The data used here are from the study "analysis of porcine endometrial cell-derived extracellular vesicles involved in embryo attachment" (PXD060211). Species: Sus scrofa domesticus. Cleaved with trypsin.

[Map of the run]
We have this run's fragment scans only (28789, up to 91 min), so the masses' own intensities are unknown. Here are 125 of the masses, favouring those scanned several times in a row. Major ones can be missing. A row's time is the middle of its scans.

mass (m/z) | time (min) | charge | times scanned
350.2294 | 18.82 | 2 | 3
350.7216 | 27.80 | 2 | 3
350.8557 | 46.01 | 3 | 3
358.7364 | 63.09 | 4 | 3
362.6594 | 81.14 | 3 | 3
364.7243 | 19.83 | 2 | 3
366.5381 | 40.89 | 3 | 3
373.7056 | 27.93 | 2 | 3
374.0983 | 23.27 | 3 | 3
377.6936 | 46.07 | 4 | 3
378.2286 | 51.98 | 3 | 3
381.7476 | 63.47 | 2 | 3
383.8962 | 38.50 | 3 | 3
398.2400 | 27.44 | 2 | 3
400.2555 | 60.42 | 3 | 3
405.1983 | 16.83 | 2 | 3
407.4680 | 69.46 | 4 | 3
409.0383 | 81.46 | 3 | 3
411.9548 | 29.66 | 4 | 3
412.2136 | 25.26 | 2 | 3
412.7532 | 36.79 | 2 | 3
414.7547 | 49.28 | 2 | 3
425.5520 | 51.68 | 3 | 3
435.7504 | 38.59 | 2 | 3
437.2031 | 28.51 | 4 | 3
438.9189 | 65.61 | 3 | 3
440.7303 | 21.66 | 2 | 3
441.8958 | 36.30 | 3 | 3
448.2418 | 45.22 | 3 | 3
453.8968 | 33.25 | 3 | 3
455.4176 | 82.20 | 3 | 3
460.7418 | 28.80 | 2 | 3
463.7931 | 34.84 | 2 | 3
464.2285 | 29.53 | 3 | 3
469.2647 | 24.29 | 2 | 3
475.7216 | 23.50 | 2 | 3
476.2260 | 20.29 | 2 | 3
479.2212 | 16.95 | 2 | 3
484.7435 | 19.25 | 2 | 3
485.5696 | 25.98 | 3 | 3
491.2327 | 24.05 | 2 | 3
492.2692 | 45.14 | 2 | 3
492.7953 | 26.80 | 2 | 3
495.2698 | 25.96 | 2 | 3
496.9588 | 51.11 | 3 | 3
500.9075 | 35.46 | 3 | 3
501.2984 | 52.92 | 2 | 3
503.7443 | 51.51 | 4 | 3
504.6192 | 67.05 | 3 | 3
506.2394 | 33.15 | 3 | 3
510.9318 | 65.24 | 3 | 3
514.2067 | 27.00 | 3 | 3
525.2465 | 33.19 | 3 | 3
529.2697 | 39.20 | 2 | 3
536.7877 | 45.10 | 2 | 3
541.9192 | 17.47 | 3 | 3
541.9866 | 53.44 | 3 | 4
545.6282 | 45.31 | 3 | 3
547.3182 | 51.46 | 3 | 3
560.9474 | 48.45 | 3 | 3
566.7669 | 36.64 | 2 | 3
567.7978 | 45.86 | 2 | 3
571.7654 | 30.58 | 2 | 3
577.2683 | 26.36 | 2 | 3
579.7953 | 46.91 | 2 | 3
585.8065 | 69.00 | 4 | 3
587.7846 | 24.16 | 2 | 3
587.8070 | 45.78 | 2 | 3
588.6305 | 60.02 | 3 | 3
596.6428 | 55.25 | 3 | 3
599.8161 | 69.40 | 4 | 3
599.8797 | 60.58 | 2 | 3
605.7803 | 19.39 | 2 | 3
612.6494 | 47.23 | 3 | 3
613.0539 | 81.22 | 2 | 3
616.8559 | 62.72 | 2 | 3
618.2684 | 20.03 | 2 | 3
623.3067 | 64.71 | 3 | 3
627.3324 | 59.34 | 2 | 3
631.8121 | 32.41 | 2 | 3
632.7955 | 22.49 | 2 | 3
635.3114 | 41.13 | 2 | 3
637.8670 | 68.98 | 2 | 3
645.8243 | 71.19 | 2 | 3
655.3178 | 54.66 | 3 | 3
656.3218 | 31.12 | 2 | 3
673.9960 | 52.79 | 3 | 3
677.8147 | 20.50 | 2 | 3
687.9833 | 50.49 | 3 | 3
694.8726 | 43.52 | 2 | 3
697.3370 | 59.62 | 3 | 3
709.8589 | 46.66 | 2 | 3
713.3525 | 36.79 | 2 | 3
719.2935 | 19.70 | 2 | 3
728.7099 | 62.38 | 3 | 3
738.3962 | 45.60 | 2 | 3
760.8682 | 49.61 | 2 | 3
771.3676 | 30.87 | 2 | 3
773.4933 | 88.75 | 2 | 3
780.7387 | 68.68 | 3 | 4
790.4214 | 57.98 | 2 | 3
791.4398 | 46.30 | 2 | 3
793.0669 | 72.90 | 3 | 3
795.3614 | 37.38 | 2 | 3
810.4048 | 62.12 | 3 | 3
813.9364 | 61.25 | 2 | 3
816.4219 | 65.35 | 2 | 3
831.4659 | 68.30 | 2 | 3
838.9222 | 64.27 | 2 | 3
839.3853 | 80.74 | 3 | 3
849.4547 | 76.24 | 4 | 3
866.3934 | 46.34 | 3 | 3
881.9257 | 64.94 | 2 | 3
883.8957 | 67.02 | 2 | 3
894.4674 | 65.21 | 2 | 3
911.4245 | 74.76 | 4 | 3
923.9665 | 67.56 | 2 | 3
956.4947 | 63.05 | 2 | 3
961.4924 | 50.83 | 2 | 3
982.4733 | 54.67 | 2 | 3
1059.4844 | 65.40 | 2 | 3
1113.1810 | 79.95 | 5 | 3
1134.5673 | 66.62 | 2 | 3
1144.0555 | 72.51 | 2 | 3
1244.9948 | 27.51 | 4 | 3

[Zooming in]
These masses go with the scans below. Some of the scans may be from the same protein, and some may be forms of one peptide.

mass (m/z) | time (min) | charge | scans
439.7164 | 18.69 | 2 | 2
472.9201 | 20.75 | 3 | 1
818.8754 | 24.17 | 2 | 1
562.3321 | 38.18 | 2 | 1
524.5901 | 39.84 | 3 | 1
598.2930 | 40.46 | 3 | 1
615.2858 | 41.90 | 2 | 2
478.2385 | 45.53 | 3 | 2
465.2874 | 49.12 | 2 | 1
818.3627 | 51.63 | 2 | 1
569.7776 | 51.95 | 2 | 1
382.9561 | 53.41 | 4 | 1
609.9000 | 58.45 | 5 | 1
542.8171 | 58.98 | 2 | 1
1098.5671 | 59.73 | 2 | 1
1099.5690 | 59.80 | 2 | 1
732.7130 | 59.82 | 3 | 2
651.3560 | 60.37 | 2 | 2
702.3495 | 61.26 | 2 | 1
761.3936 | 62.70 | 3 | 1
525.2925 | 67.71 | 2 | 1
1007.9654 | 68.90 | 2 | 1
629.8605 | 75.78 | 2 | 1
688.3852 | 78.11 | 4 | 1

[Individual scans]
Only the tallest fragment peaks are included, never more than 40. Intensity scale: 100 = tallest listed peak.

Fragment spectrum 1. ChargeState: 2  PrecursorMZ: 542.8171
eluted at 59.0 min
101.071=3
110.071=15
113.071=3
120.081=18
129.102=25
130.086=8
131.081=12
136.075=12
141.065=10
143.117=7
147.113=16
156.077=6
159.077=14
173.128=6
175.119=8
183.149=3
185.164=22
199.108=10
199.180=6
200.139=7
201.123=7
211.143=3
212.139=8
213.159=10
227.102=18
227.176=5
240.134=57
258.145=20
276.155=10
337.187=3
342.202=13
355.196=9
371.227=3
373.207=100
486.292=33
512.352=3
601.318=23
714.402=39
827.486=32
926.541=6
Explained peaks: 147.113 (y1), 276.155 (y2), 373.207 (y3), 486.292 (y4), 601.318 (y5), 714.402 (y6), 827.486 (y7), 159.077 (b2), 258.145 (b3), 371.227 (b4), 129.102 (y1-H2O), 130.086 (y1-NH3), 355.196 (y3-H2O), 141.065 (b2-H2O), 240.134 (b3-H2O), 131.081 (a2), 173.128 (internal TV-CO), 183.149 (internal LP-CO), 185.164 (internal VL-CO), 199.108 (internal PE-CO), 199.180 (internal LL-CO), 201.123 (internal TV), 211.143 (internal LP), 213.159 (internal VL), 227.102 (internal PE), 227.176 (internal LL), 342.202 (internal LLD)
Sequence: GTVLLDLPEK
Confidence: 0.99
From: Anion exchange protein (SLC4A1, A0A8D0QBD2)

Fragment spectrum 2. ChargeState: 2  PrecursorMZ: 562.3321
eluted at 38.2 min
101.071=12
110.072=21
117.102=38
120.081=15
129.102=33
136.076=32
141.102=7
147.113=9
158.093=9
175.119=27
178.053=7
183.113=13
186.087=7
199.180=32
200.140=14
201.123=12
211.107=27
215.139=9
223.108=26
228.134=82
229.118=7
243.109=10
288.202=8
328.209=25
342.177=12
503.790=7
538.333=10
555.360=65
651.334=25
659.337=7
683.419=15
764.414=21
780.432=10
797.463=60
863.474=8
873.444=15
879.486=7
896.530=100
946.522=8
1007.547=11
Explained peaks: 175.119 (y1), 288.202 (y2), 555.360 (y5), 683.419 (y6), 797.463 (y7), 896.530 (y8), 228.134 (b2), 158.093 (y1-NH3), 538.333 (y5-NH3), 780.432 (y7-NH3), 211.107 (b2-NH3), 200.140 (a2), 243.109 (internal NQ), 342.177 (internal QVN), 101.071 (immonium Q)
Sequence: VQVNQPAVLR
Confidence: 0.99
From: Deoxyribose-phosphate aldolase (DERA, A0A8D0P0J7)

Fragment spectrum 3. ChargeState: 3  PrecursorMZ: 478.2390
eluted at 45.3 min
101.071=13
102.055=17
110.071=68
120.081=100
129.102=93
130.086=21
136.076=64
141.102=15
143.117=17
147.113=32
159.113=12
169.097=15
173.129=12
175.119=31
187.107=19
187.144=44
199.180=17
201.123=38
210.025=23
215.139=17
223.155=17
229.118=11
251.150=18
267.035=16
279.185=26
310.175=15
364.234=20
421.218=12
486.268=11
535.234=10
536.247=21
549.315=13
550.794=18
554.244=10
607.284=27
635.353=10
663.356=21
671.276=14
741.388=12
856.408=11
Explained peaks: 175.119 (y1), 671.276 (y5), 535.234 (y9++), 251.150 (b2), 364.234 (b3), 549.315 (b5), 663.356 (b6), 421.218 (y3-CH4SO), 536.247 (y4-CH4SO), 607.284 (y5-CH4SO), 223.155 (a2), 101.071 (immonium Q), 110.071 (immonium H), 136.076 (immonium Y)
Sequence: HILGQNVADYM[Oxidation]R
Confidence: 0.98
From: Large ribosomal subunit protein uL18 (A0A8D0TQL2)

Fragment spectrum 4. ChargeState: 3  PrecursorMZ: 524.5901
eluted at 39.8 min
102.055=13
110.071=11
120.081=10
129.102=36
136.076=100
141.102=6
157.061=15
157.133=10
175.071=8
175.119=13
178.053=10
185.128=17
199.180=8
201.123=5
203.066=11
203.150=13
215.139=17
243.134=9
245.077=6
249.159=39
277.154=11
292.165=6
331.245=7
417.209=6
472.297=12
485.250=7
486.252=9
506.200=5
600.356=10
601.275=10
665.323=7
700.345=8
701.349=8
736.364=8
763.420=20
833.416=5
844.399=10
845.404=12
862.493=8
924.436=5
Explained peaks: 924.436 (y7), 277.154 (b2), 129.102 (y1-H2O), 249.159 (a2), 102.055 (immonium E), 136.076 (immonium Y)
Sequence: YLIEEDEDAYK[Propionyl]K
Confidence: 0.30
Other candidates: YLIEEDEDAYKK[Propionyl] (confidence 0.05)
From: Large ribosomal subunit protein uL18 (A0A8D0TQL2), if the peptide is right

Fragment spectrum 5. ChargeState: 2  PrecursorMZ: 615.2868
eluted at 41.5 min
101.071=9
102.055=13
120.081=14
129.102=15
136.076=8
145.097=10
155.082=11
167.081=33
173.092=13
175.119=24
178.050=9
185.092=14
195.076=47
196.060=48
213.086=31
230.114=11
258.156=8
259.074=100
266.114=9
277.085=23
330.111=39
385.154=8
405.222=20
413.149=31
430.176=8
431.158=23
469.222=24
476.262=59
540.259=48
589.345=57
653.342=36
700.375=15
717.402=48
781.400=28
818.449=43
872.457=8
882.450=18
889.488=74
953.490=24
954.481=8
Explained peaks: 175.119 (y1), 469.222 (y3), 540.259 (y4), 653.342 (y5), 781.400 (y6), 882.450 (y7), 953.490 (y8), 277.085 (b2), 258.156 (y2-CH4SO), 405.222 (y3-CH4SO), 476.262 (y4-CH4SO), 589.345 (y5-CH4SO), 717.402 (y6-CH4SO), 818.449 (y7-CH4SO), 889.488 (y8-CH4SO), 213.086 (b2-CH4SO), 259.074 (b2-H2O), 330.111 (b3-H2O), 431.158 (b4-H2O), 102.055 (a1), 101.071 (immonium Q), 120.081 (immonium F)
Sequence: EM[Oxidation]ATQLAFM[Oxidation]R
Confidence: 0.99
From: Alpha2 chain of type I collagen (COL1A2, A0A1S7J1Y9)

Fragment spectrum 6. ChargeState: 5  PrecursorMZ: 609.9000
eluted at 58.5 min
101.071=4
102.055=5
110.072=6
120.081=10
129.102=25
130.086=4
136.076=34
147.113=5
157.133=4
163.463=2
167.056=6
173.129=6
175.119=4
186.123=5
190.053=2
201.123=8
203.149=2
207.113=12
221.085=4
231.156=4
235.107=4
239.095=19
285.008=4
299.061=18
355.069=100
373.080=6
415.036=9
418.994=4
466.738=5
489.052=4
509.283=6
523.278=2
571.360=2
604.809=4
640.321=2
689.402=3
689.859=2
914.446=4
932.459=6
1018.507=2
Explained peaks: 147.113 (y1), 509.283 (y4), 932.459 (y8), 466.738 (y8++), 523.278 (y9++), 604.809 (y10++), 640.321 (y11++), 689.859 (y12++), 235.107 (b2), 129.102 (y1-H2O), 130.086 (y1-NH3), 914.446 (y8-H2O), 207.113 (a2), 101.071 (immonium Q), 102.055 (immonium E), 110.072 (immonium H), 136.076 (immonium Y)
Sequence: AYGSYEELAKDPNVEVAYIGTQHPQHK with an M+1 precursor
Confidence: 0.65
Other candidates: AYGSYEELAKDPN[Deamidated]VEVAYIGTQHPQHK (confidence 0.25)
From: Apoptosis regulator BAX (DHDH, A0A8D0XVH6)

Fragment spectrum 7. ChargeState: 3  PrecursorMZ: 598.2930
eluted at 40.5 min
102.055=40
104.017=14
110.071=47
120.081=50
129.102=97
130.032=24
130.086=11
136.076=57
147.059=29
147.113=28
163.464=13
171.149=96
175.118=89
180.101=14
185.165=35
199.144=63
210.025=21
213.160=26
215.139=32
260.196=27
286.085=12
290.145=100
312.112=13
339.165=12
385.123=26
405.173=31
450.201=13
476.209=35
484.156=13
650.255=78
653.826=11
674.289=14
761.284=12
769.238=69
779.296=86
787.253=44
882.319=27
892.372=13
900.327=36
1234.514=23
Explained peaks: 147.113 (y1), 450.201 (y3), 674.289 (y5), 1234.514 (y11), 199.144 (b2), 129.102 (y1-H2O), 130.086 (y1-NH3), 171.149 (a2), 102.055 (immonium E), 110.071 (immonium H)
Sequence: VVVLM[+15.9949]GSTSDLSHC[+71.0371]EK with an M+1 precursor
Confidence: 0.75
From: Bifunctional phosphoribosylaminoimidazole carboxylase/phosphoribosylaminoimidazole succinocarboxamide synthetase (A0A4X1TU52), if the peptide is right

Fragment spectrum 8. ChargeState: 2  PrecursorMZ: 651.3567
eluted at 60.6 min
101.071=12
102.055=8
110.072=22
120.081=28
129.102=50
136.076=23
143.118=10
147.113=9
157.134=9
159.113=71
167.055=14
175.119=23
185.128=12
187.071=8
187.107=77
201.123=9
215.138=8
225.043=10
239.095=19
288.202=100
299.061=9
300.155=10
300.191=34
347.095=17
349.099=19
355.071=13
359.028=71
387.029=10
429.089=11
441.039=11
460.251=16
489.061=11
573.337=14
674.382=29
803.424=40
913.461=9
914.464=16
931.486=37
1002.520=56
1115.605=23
Explained peaks: 175.119 (y1), 288.202 (y2), 460.251 (y4), 573.337 (y5), 674.382 (y6), 803.424 (y7), 931.486 (y8), 1002.520 (y9), 1115.605 (y10), 187.107 (b2), 300.191 (b3), 914.464 (y8-NH3), 159.113 (a2), 157.134 (internal LA-CO), 185.128 (internal LA), 215.138 (internal TL), 101.071 (immonium Q), 102.055 (immonium E)
Sequence: SVLAQETLGDLR
Confidence: 0.99
From: Apoptosis regulator BAX (DHDH, A0A8D0XVH6)

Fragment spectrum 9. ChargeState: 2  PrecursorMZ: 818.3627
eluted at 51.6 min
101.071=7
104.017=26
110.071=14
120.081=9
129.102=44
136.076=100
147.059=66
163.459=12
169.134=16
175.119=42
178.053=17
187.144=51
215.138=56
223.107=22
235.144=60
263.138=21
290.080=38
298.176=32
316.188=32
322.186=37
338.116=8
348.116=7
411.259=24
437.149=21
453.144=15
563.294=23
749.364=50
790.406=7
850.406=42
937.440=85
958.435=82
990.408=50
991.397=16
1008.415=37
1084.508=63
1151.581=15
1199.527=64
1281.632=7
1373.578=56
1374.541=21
Explained peaks: 175.119 (y1), 563.294 (y4), 749.364 (y6), 850.406 (y7), 937.440 (y8), 1084.508 (y9), 1199.527 (y10), 1373.578 (y11), 263.138 (b2), 235.144 (a2), 290.080 (internal C[+71.0371]D), 338.116 (internal YC[+71.0371]), 437.149 (internal C[+71.0371]DF), 453.144 (internal YC[+71.0371]D), 120.081 (immonium F), 136.076 (immonium Y)
Sequence: VYC[+71.0371]DFSTGETC[+71.0371]IR
Confidence: 0.90
From: Alpha2 chain of type I collagen (COL1A2, A0A1S7J1Y9)

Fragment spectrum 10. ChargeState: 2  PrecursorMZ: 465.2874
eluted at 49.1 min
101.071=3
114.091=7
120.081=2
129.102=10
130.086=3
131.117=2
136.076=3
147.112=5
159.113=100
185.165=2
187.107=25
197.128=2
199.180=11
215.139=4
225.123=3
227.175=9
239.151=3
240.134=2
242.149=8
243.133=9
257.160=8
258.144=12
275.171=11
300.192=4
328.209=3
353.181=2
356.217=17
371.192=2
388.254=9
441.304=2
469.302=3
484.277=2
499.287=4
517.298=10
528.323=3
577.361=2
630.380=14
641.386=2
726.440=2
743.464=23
Explained peaks: 147.112 (y1), 275.171 (y2), 388.254 (y3), 517.298 (y4), 630.380 (y5), 743.464 (y6), 187.107 (b2), 300.192 (b3), 129.102 (y1-H2O), 130.086 (y1-NH3), 257.160 (y2-H2O), 258.144 (y2-NH3), 499.287 (y4-H2O), 726.440 (y6-NH3), 159.113 (a2), 199.180 (internal LL-CO), 215.139 (internal LE-CO), 225.123 (internal LE-H2O), 227.175 (internal LL), 242.149 (internal IQ), 243.133 (internal LE), 353.181 (internal EIQ-H2O), 356.217 (internal LLE), 371.192 (internal EIQ), 469.302 (internal LLEI), 484.277 (internal LEIQ), 101.071 (immonium Q)
Sequence: SVLLEIQK
Confidence: 0.99
From: Phosphoserine aminotransferase (A0A480X8D9)

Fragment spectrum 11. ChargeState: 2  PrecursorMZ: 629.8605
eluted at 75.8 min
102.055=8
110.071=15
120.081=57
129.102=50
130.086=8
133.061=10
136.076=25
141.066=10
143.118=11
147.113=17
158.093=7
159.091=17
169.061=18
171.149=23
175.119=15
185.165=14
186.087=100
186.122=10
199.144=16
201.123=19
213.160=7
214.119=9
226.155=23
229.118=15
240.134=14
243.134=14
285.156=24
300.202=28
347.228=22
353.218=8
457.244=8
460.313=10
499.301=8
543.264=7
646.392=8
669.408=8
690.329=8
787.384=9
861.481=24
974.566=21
Explained peaks: 147.113 (y1), 347.228 (y3), 460.313 (y4), 646.392 (y5), 861.481 (y7), 974.566 (y8), 186.087 (b2), 285.156 (b3), 129.102 (y1-H2O), 130.086 (y1-NH3), 169.061 (b2-NH3), 158.093 (a2), 159.091 (immonium W)
Sequence: ANVLNTWISLK
Confidence: 0.99
From: Bifunctional phosphoribosylaminoimidazole carboxylase/phosphoribosylaminoimidazole succinocarboxamide synthetase (A0A4X1TU52)

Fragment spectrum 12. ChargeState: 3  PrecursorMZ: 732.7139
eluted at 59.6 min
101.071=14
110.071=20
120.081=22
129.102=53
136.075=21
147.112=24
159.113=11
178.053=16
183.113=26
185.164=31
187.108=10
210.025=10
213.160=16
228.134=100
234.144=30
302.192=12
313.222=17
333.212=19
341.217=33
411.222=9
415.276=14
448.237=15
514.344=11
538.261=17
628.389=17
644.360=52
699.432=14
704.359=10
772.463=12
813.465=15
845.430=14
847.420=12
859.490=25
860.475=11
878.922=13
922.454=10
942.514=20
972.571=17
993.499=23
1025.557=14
Explained peaks: 147.112 (y1), 234.144 (y2), 333.212 (y3), 448.237 (y4), 644.360 (y6), 859.490 (y8), 972.571 (y9), 878.922 (y16++), 228.134 (b3), 341.217 (b4), 129.102 (y1-H2O), 101.071 (a2), 313.222 (a4), 159.113 (internal VS-CO), 185.164 (internal VL-CO), 187.108 (internal VS), 213.160 (internal VL), 411.222 (internal PVDV), 120.081 (immonium F)
Sequence: GAVLVSDM[Oxidation]SSNFLSKPVDVSK
Confidence: 0.99
From: Phosphoserine aminotransferase (A0A480X8D9)

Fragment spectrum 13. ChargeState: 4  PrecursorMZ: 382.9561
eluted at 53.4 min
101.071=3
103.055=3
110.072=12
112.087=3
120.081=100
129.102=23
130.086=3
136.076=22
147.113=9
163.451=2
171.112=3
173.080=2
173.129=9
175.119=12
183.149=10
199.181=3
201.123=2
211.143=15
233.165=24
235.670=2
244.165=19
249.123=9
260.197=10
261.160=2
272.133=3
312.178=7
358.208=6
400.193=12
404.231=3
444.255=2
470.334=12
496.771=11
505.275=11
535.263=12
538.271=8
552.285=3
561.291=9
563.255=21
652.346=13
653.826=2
Explained peaks: 175.119 (y1), 312.178 (y2), 538.271 (y4), 404.231 (y6++), 496.771 (y8++), 561.291 (y9++), 261.160 (b2), 552.285 (y9-H2O++), 233.165 (a2), 101.071 (immonium Q), 110.072 (immonium H), 112.087 (immonium R-NH3), 120.081 (immonium F)
Sequence: FIFEGQIRPEHR
Confidence: 0.99
From: Anion exchange protein (SLC4A1, A0A8D0QBD2)

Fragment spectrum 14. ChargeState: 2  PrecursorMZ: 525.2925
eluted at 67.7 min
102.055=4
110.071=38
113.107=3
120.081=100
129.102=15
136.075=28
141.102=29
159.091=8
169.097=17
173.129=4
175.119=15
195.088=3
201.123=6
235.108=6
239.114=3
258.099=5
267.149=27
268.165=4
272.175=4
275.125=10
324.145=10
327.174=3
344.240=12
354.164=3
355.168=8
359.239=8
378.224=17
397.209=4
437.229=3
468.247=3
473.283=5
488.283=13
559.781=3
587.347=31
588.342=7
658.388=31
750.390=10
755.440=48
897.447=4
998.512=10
Explained peaks: 175.119 (y1), 359.239 (y3), 488.283 (y4), 587.347 (y5), 658.388 (y6), 755.440 (y7), 378.224 (y7++), 267.149 (a2), 141.102 (internal PA-CO), 169.097 (internal PA), 268.165 (internal PAV), 397.209 (internal PAVE), 468.247 (internal PAVEA), 102.055 (immonium E), 120.081 (immonium F)
Sequence: FFPAVEALR
Confidence: 0.99
From: Apoptosis regulator BAX (DHDH, A0A8D0XVH6)

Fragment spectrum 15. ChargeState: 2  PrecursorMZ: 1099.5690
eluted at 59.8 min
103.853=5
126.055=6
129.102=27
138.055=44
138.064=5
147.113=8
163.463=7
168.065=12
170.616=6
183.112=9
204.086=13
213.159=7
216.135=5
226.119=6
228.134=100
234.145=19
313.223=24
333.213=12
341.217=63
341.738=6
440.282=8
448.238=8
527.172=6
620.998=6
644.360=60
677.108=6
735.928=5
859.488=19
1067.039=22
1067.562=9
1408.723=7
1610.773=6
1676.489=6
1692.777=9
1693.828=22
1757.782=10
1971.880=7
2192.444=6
Explained peaks: 147.113 (y1), 234.145 (y2), 333.213 (y3), 448.238 (y4), 644.360 (y6), 859.488 (y8), 228.134 (b3), 341.217 (b4), 440.282 (b5), 129.102 (y1-H2O), 216.135 (y2-H2O), 313.223 (a4), 213.159 (internal VL)
Sequence: GAVLVSDM[Oxidation]SSNFLSKPVDVSK with an M+2 precursor
Confidence: 0.80
Other candidates: GAVLVSDM[Oxidation]SSN[Deamidated]FLSKPVDVSK with an M+1 precursor (confidence 0.10)
From: Phosphoserine aminotransferase (A0A480X8D9)

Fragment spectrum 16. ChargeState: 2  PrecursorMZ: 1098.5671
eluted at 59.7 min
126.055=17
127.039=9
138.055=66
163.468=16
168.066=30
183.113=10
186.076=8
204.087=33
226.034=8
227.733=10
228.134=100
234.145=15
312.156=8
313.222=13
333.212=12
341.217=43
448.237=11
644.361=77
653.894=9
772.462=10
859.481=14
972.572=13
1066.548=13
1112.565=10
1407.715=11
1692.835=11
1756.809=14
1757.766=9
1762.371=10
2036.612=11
The same neutral mass as scan 12, in a different charge state and at about the same time. Shared peaks include scan 12's b3, b4, y2, y3, y4, y6, y8 and y9.
Explained peaks: 234.145 (y2), 333.212 (y3), 448.237 (y4), 644.361 (y6), 772.462 (y7), 859.481 (y8), 972.572 (y9), 228.134 (b3), 341.217 (b4), 1692.835 (y16-CH4SO), 313.222 (a4), 312.156 (internal PVD)
Sequence: GAVLVSDM[Oxidation]SSNFLSKPVDVSK
Confidence: 0.99
From: Phosphoserine aminotransferase (A0A480X8D9)

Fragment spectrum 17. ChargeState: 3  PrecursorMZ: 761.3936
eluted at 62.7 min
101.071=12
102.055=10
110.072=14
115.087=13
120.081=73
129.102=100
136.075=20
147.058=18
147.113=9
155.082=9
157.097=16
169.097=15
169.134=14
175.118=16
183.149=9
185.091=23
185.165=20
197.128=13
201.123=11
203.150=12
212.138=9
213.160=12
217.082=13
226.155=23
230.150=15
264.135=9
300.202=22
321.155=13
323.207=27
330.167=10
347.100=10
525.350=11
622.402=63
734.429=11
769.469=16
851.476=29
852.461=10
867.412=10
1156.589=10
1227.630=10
Explained peaks: 147.113 (y1), 851.476 (y8), 1156.589 (y11), 1227.630 (y12), 129.102 (y1-H2O), 115.087 (a2), 347.100 (internal GC[+71.0371]D), 101.071 (immonium Q), 110.072 (immonium H), 120.081 (immonium F)
Sequence: AAGC[+71.0371]DIPVASVATGFPAGQTHLK
Confidence: 0.60
From: Deoxyribose-phosphate aldolase (DERA, A0A8D0P0J7), if the peptide is right

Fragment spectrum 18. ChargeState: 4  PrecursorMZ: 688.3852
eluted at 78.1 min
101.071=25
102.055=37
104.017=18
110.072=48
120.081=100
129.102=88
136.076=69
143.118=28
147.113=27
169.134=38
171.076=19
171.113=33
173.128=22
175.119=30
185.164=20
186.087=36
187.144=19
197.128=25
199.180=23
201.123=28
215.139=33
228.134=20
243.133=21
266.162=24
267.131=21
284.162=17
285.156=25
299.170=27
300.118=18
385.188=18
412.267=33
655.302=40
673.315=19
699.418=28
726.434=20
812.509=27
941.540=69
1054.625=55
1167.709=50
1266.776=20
Explained peaks: 147.113 (y1), 412.267 (y3), 699.418 (y6), 941.540 (y8), 1054.625 (y9), 1167.709 (y10), 1266.776 (y11), 726.434 (y13++), 171.113 (b2), 673.315 (b8), 129.102 (y1-H2O), 655.302 (b8-H2O), 143.118 (a2), 284.162 (internal SPV), 285.156 (internal GQV), 299.170 (internal LGQ), 101.071 (immonium Q), 102.055 (immonium E), 110.072 (immonium H)
Sequence: IGESAAGSPVSTELGQVLIEISSIHKK
Confidence: 0.90
From: BAR/IMD domain-containing adapter protein 2-like 1 (A0A4X1TWK8)

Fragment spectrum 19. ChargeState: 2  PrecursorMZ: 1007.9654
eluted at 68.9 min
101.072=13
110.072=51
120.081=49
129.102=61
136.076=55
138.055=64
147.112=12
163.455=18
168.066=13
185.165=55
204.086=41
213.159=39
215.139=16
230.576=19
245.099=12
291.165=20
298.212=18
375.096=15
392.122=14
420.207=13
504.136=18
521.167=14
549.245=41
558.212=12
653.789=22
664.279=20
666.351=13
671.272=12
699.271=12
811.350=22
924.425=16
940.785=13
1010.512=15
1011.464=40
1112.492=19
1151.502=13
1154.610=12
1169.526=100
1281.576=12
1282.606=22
Explained peaks: no assignments
Sequence: unidentified

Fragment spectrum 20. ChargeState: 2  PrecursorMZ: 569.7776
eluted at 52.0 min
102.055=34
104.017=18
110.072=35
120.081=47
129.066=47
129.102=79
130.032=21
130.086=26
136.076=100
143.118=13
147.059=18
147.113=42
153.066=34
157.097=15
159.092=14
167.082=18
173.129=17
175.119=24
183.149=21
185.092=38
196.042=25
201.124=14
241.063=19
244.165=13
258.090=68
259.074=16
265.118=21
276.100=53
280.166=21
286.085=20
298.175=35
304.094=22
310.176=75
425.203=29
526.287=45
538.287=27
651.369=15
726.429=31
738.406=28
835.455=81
Explained peaks: 147.113 (y1), 310.176 (y2), 425.203 (y3), 538.287 (y4), 651.369 (y5), 738.406 (y6), 835.455 (y7), 304.094 (b2), 129.102 (y1-H2O), 130.086 (y1-NH3), 286.085 (b2-H2O), 102.055 (a1), 276.100 (a2), 157.097 (internal PS-CO), 167.082 (internal PS-H2O), 173.129 (internal SI-CO), 185.092 (internal PS), 201.124 (internal SI), 280.166 (internal PSI-H2O), 298.175 (internal PSI), 526.287 (internal PSILD), 136.076 (immonium Y)
Sequence: EC[+71.0371]PSILDYK
Confidence: 0.90
From: Phosphoserine aminotransferase (A0A480X8D9)

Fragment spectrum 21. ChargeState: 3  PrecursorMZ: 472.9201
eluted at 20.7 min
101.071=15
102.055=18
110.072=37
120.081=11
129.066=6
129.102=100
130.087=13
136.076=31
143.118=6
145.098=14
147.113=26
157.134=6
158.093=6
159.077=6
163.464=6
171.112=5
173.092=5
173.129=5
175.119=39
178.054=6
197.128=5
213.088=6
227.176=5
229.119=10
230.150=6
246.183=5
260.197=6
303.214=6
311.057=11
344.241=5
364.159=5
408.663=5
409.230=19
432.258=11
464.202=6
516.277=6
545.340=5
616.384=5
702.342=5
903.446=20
Explained peaks: 175.119 (y1), 303.214 (y2), 432.258 (y3), 545.340 (y4), 903.446 (y8), 516.277 (y9++), 171.112 (b2), 158.093 (y1-NH3), 143.118 (a2), 102.055 (immonium E)
Sequence: IGNTKGDDALEKR
Confidence: 0.99
From: Phosphoserine aminotransferase (A0A480X8D9)

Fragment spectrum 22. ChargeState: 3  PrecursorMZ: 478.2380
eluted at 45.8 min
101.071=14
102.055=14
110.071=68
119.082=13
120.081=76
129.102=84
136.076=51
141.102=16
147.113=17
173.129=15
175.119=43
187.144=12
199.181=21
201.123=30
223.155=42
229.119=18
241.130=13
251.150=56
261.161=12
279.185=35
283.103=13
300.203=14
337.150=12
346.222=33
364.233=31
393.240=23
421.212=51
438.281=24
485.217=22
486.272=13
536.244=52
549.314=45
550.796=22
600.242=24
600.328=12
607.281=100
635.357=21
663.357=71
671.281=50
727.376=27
The same precursor as scan 3. The peaks in common include scan 3's b2, b3, b5, b6, y1 and y5.
Explained peaks: 175.119 (y1), 485.217 (y3), 600.242 (y4), 671.281 (y5), 251.150 (b2), 364.233 (b3), 549.314 (b5), 663.357 (b6), 536.244 (y4-CH4SO), 607.281 (y5-CH4SO), 346.222 (b3-H2O), 223.155 (a2), 635.357 (a6), 101.071 (immonium Q), 110.071 (immonium H), 136.076 (immonium Y)
Sequence: HILGQNVADYM[Oxidation]R
Confidence: 0.99
From: Large ribosomal subunit protein uL18 (A0A8D0TQL2)

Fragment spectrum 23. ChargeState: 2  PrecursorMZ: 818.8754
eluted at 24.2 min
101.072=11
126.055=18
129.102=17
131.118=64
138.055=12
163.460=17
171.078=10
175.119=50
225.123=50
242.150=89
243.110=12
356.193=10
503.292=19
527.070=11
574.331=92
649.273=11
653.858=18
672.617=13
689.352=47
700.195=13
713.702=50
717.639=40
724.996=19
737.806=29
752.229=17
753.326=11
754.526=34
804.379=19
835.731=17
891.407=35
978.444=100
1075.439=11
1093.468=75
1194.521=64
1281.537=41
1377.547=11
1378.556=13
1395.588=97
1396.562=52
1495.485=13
Explained peaks: 175.119 (y1), 503.292 (y4), 574.331 (y5), 689.352 (y6), 804.379 (y7), 891.407 (y8), 978.444 (y9), 1093.468 (y10), 1194.521 (y11), 1281.537 (y12), 1395.588 (y13), 242.150 (b2), 356.193 (b3), 1378.556 (y13-NH3), 753.326 (y14-H2O++), 225.123 (b2-NH3), 243.110 (internal QN), 101.072 (immonium Q)
Sequence: IQNSTDSSDDASLQR
Confidence: 0.99
From: BAR/IMD domain-containing adapter protein 2-like 1 (A0A4X1TWK8)

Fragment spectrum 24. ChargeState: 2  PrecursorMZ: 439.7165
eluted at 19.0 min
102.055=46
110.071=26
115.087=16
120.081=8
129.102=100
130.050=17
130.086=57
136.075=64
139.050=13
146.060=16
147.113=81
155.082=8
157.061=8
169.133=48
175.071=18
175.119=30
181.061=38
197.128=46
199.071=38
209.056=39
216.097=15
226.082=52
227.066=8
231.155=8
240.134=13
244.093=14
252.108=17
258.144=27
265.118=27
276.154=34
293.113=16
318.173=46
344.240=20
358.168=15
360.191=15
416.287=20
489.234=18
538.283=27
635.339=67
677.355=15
Explained peaks: 147.113 (y1), 276.154 (y2), 538.283 (y4), 635.339 (y5), 318.173 (y5++), 244.093 (b2), 129.102 (y1-H2O), 130.086 (y1-NH3), 258.144 (y2-H2O), 226.082 (b2-H2O), 227.066 (b2-NH3), 102.055 (a1), 216.097 (a2), 169.133 (internal PV-CO), 197.128 (internal PV), 265.118 (internal YE-CO), 293.113 (internal YE), 360.191 (internal PVY), 489.234 (internal PVYE), 136.075 (immonium Y)
Sequence: ENPVYEK
Confidence: 0.60
From: Large ribosomal subunit protein uL18 (A0A8D0TQL2), if the peptide is right

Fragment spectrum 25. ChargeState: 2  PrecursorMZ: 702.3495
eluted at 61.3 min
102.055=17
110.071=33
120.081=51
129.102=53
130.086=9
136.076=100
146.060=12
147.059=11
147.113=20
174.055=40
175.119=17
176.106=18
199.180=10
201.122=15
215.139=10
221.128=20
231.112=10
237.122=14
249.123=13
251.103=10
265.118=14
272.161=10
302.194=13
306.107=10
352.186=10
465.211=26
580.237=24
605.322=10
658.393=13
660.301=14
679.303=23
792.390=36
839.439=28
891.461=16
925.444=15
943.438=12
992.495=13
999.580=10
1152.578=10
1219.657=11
Explained peaks: 147.113 (y1), 465.211 (y4), 580.237 (y5), 679.303 (y6), 792.390 (y7), 891.461 (y8), 992.495 (y9), 249.123 (b2), 129.102 (y1-H2O), 130.086 (y1-NH3), 231.112 (b2-H2O), 221.128 (a2), 201.122 (internal TV), 237.122 (internal TY-CO), 265.118 (internal TY), 120.081 (immonium F), 136.076 (immonium Y)
Sequence: FTYTVLVDGC[+71.0371]SK
Confidence: 0.90
From: Alpha2 chain of type I collagen (COL1A2, A0A1S7J1Y9)

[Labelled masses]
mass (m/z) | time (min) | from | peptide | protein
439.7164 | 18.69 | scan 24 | ENPVYEK (uncertain) | Large ribosomal subunit protein uL18 (A0A8D0TQL2), if the peptide is right
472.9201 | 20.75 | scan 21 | IGNTKGDDALEKR | Phosphoserine aminotransferase (A0A480X8D9)
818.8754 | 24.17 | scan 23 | IQNSTDSSDDASLQR | BAR/IMD domain-containing adapter protein 2-like 1 (A0A4X1TWK8)
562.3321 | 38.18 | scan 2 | VQVNQPAVLR | DERA
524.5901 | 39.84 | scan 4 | YLIEEDEDAYK[Propionyl]K (only a guess) | Large ribosomal subunit protein uL18 (A0A8D0TQL2), if the peptide is right
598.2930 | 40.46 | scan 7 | VVVLM[+15.9949]GSTSDLSHC[+71.0371]EK with an M+1 precursor (uncertain) | Bifunctional phosphoribosylaminoimidazole carboxylase/phosphoribosylaminoimidazole succinocarboxamide synthetase (A0A4X1TU52), if the peptide is right
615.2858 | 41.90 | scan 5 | EM[Oxidation]ATQLAFM[Oxidation]R | COL1A2
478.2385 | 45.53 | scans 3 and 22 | HILGQNVADYM[Oxidation]R | Large ribosomal subunit protein uL18 (A0A8D0TQL2)
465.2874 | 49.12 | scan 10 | SVLLEIQK | Phosphoserine aminotransferase (A0A480X8D9)
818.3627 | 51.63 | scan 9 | VYC[+71.0371]DFSTGETC[+71.0371]IR | COL1A2
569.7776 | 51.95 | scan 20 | EC[+71.0371]PSILDYK | Phosphoserine aminotransferase (A0A480X8D9)
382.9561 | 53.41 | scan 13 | FIFEGQIRPEHR | SLC4A1
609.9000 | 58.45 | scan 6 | AYGSYEELAKDPNVEVAYIGTQHPQHK with an M+1 precursor (uncertain) | DHDH
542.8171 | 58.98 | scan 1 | GTVLLDLPEK | SLC4A1
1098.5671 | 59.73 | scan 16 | GAVLVSDM[Oxidation]SSNFLSKPVDVSK | Phosphoserine aminotransferase (A0A480X8D9)
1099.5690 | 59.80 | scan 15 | GAVLVSDM[Oxidation]SSNFLSKPVDVSK with an M+2 precursor (uncertain) | Phosphoserine aminotransferase (A0A480X8D9)
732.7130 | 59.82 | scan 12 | GAVLVSDM[Oxidation]SSNFLSKPVDVSK | Phosphoserine aminotransferase (A0A480X8D9)
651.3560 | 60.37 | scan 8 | SVLAQETLGDLR | DHDH
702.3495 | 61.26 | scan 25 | FTYTVLVDGC[+71.0371]SK | COL1A2
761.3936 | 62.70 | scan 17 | AAGC[+71.0371]DIPVASVATGFPAGQTHLK (uncertain) | DERA, if the peptide is right
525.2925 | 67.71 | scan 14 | FFPAVEALR | DHDH
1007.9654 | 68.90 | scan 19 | unknown | -
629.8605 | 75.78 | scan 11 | ANVLNTWISLK | Bifunctional phosphoribosylaminoimidazole carboxylase/phosphoribosylaminoimidazole succinocarboxamide synthetase (A0A4X1TU52)
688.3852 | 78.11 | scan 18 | IGESAAGSPVSTELGQVLIEISSIHKK | BAR/IMD domain-containing adapter protein 2-like 1 (A0A4X1TWK8)

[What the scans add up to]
- Scans 1 and 13: 2 peptides of Anion exchange protein (SLC4A1, A0A8D0QBD2). These scans cover residues 129-138 and 151-162 of its 930 residues.
- Scans 5, 9 and 25: 3 peptides of Alpha2 chain of type I collagen (COL1A2, A0A1S7J1Y9). These scans cover residues 1193-1205, 1249-1258 and 1308-1319 of its 1366 residues.
- Scans 6, 8 and 14: 3 peptides of Apoptosis regulator BAX (DHDH, A0A8D0XVH6). These scans cover residues 54-80 and 128-148 of its 480 residues.
- Scans 10, 12, 15, 16, 20 and 21: 4 peptides of Phosphoserine aminotransferase (A0A480X8D9). These scans cover residues 43-50, 193-213, 246-254 and 330-342 of its 393 residues.
- Scans 18 and 23: 2 peptides of BAR/IMD domain-containing adapter protein 2-like 1 (A0A4X1TWK8). These scans cover residues 58-84 and 314-328 of its 508 residues.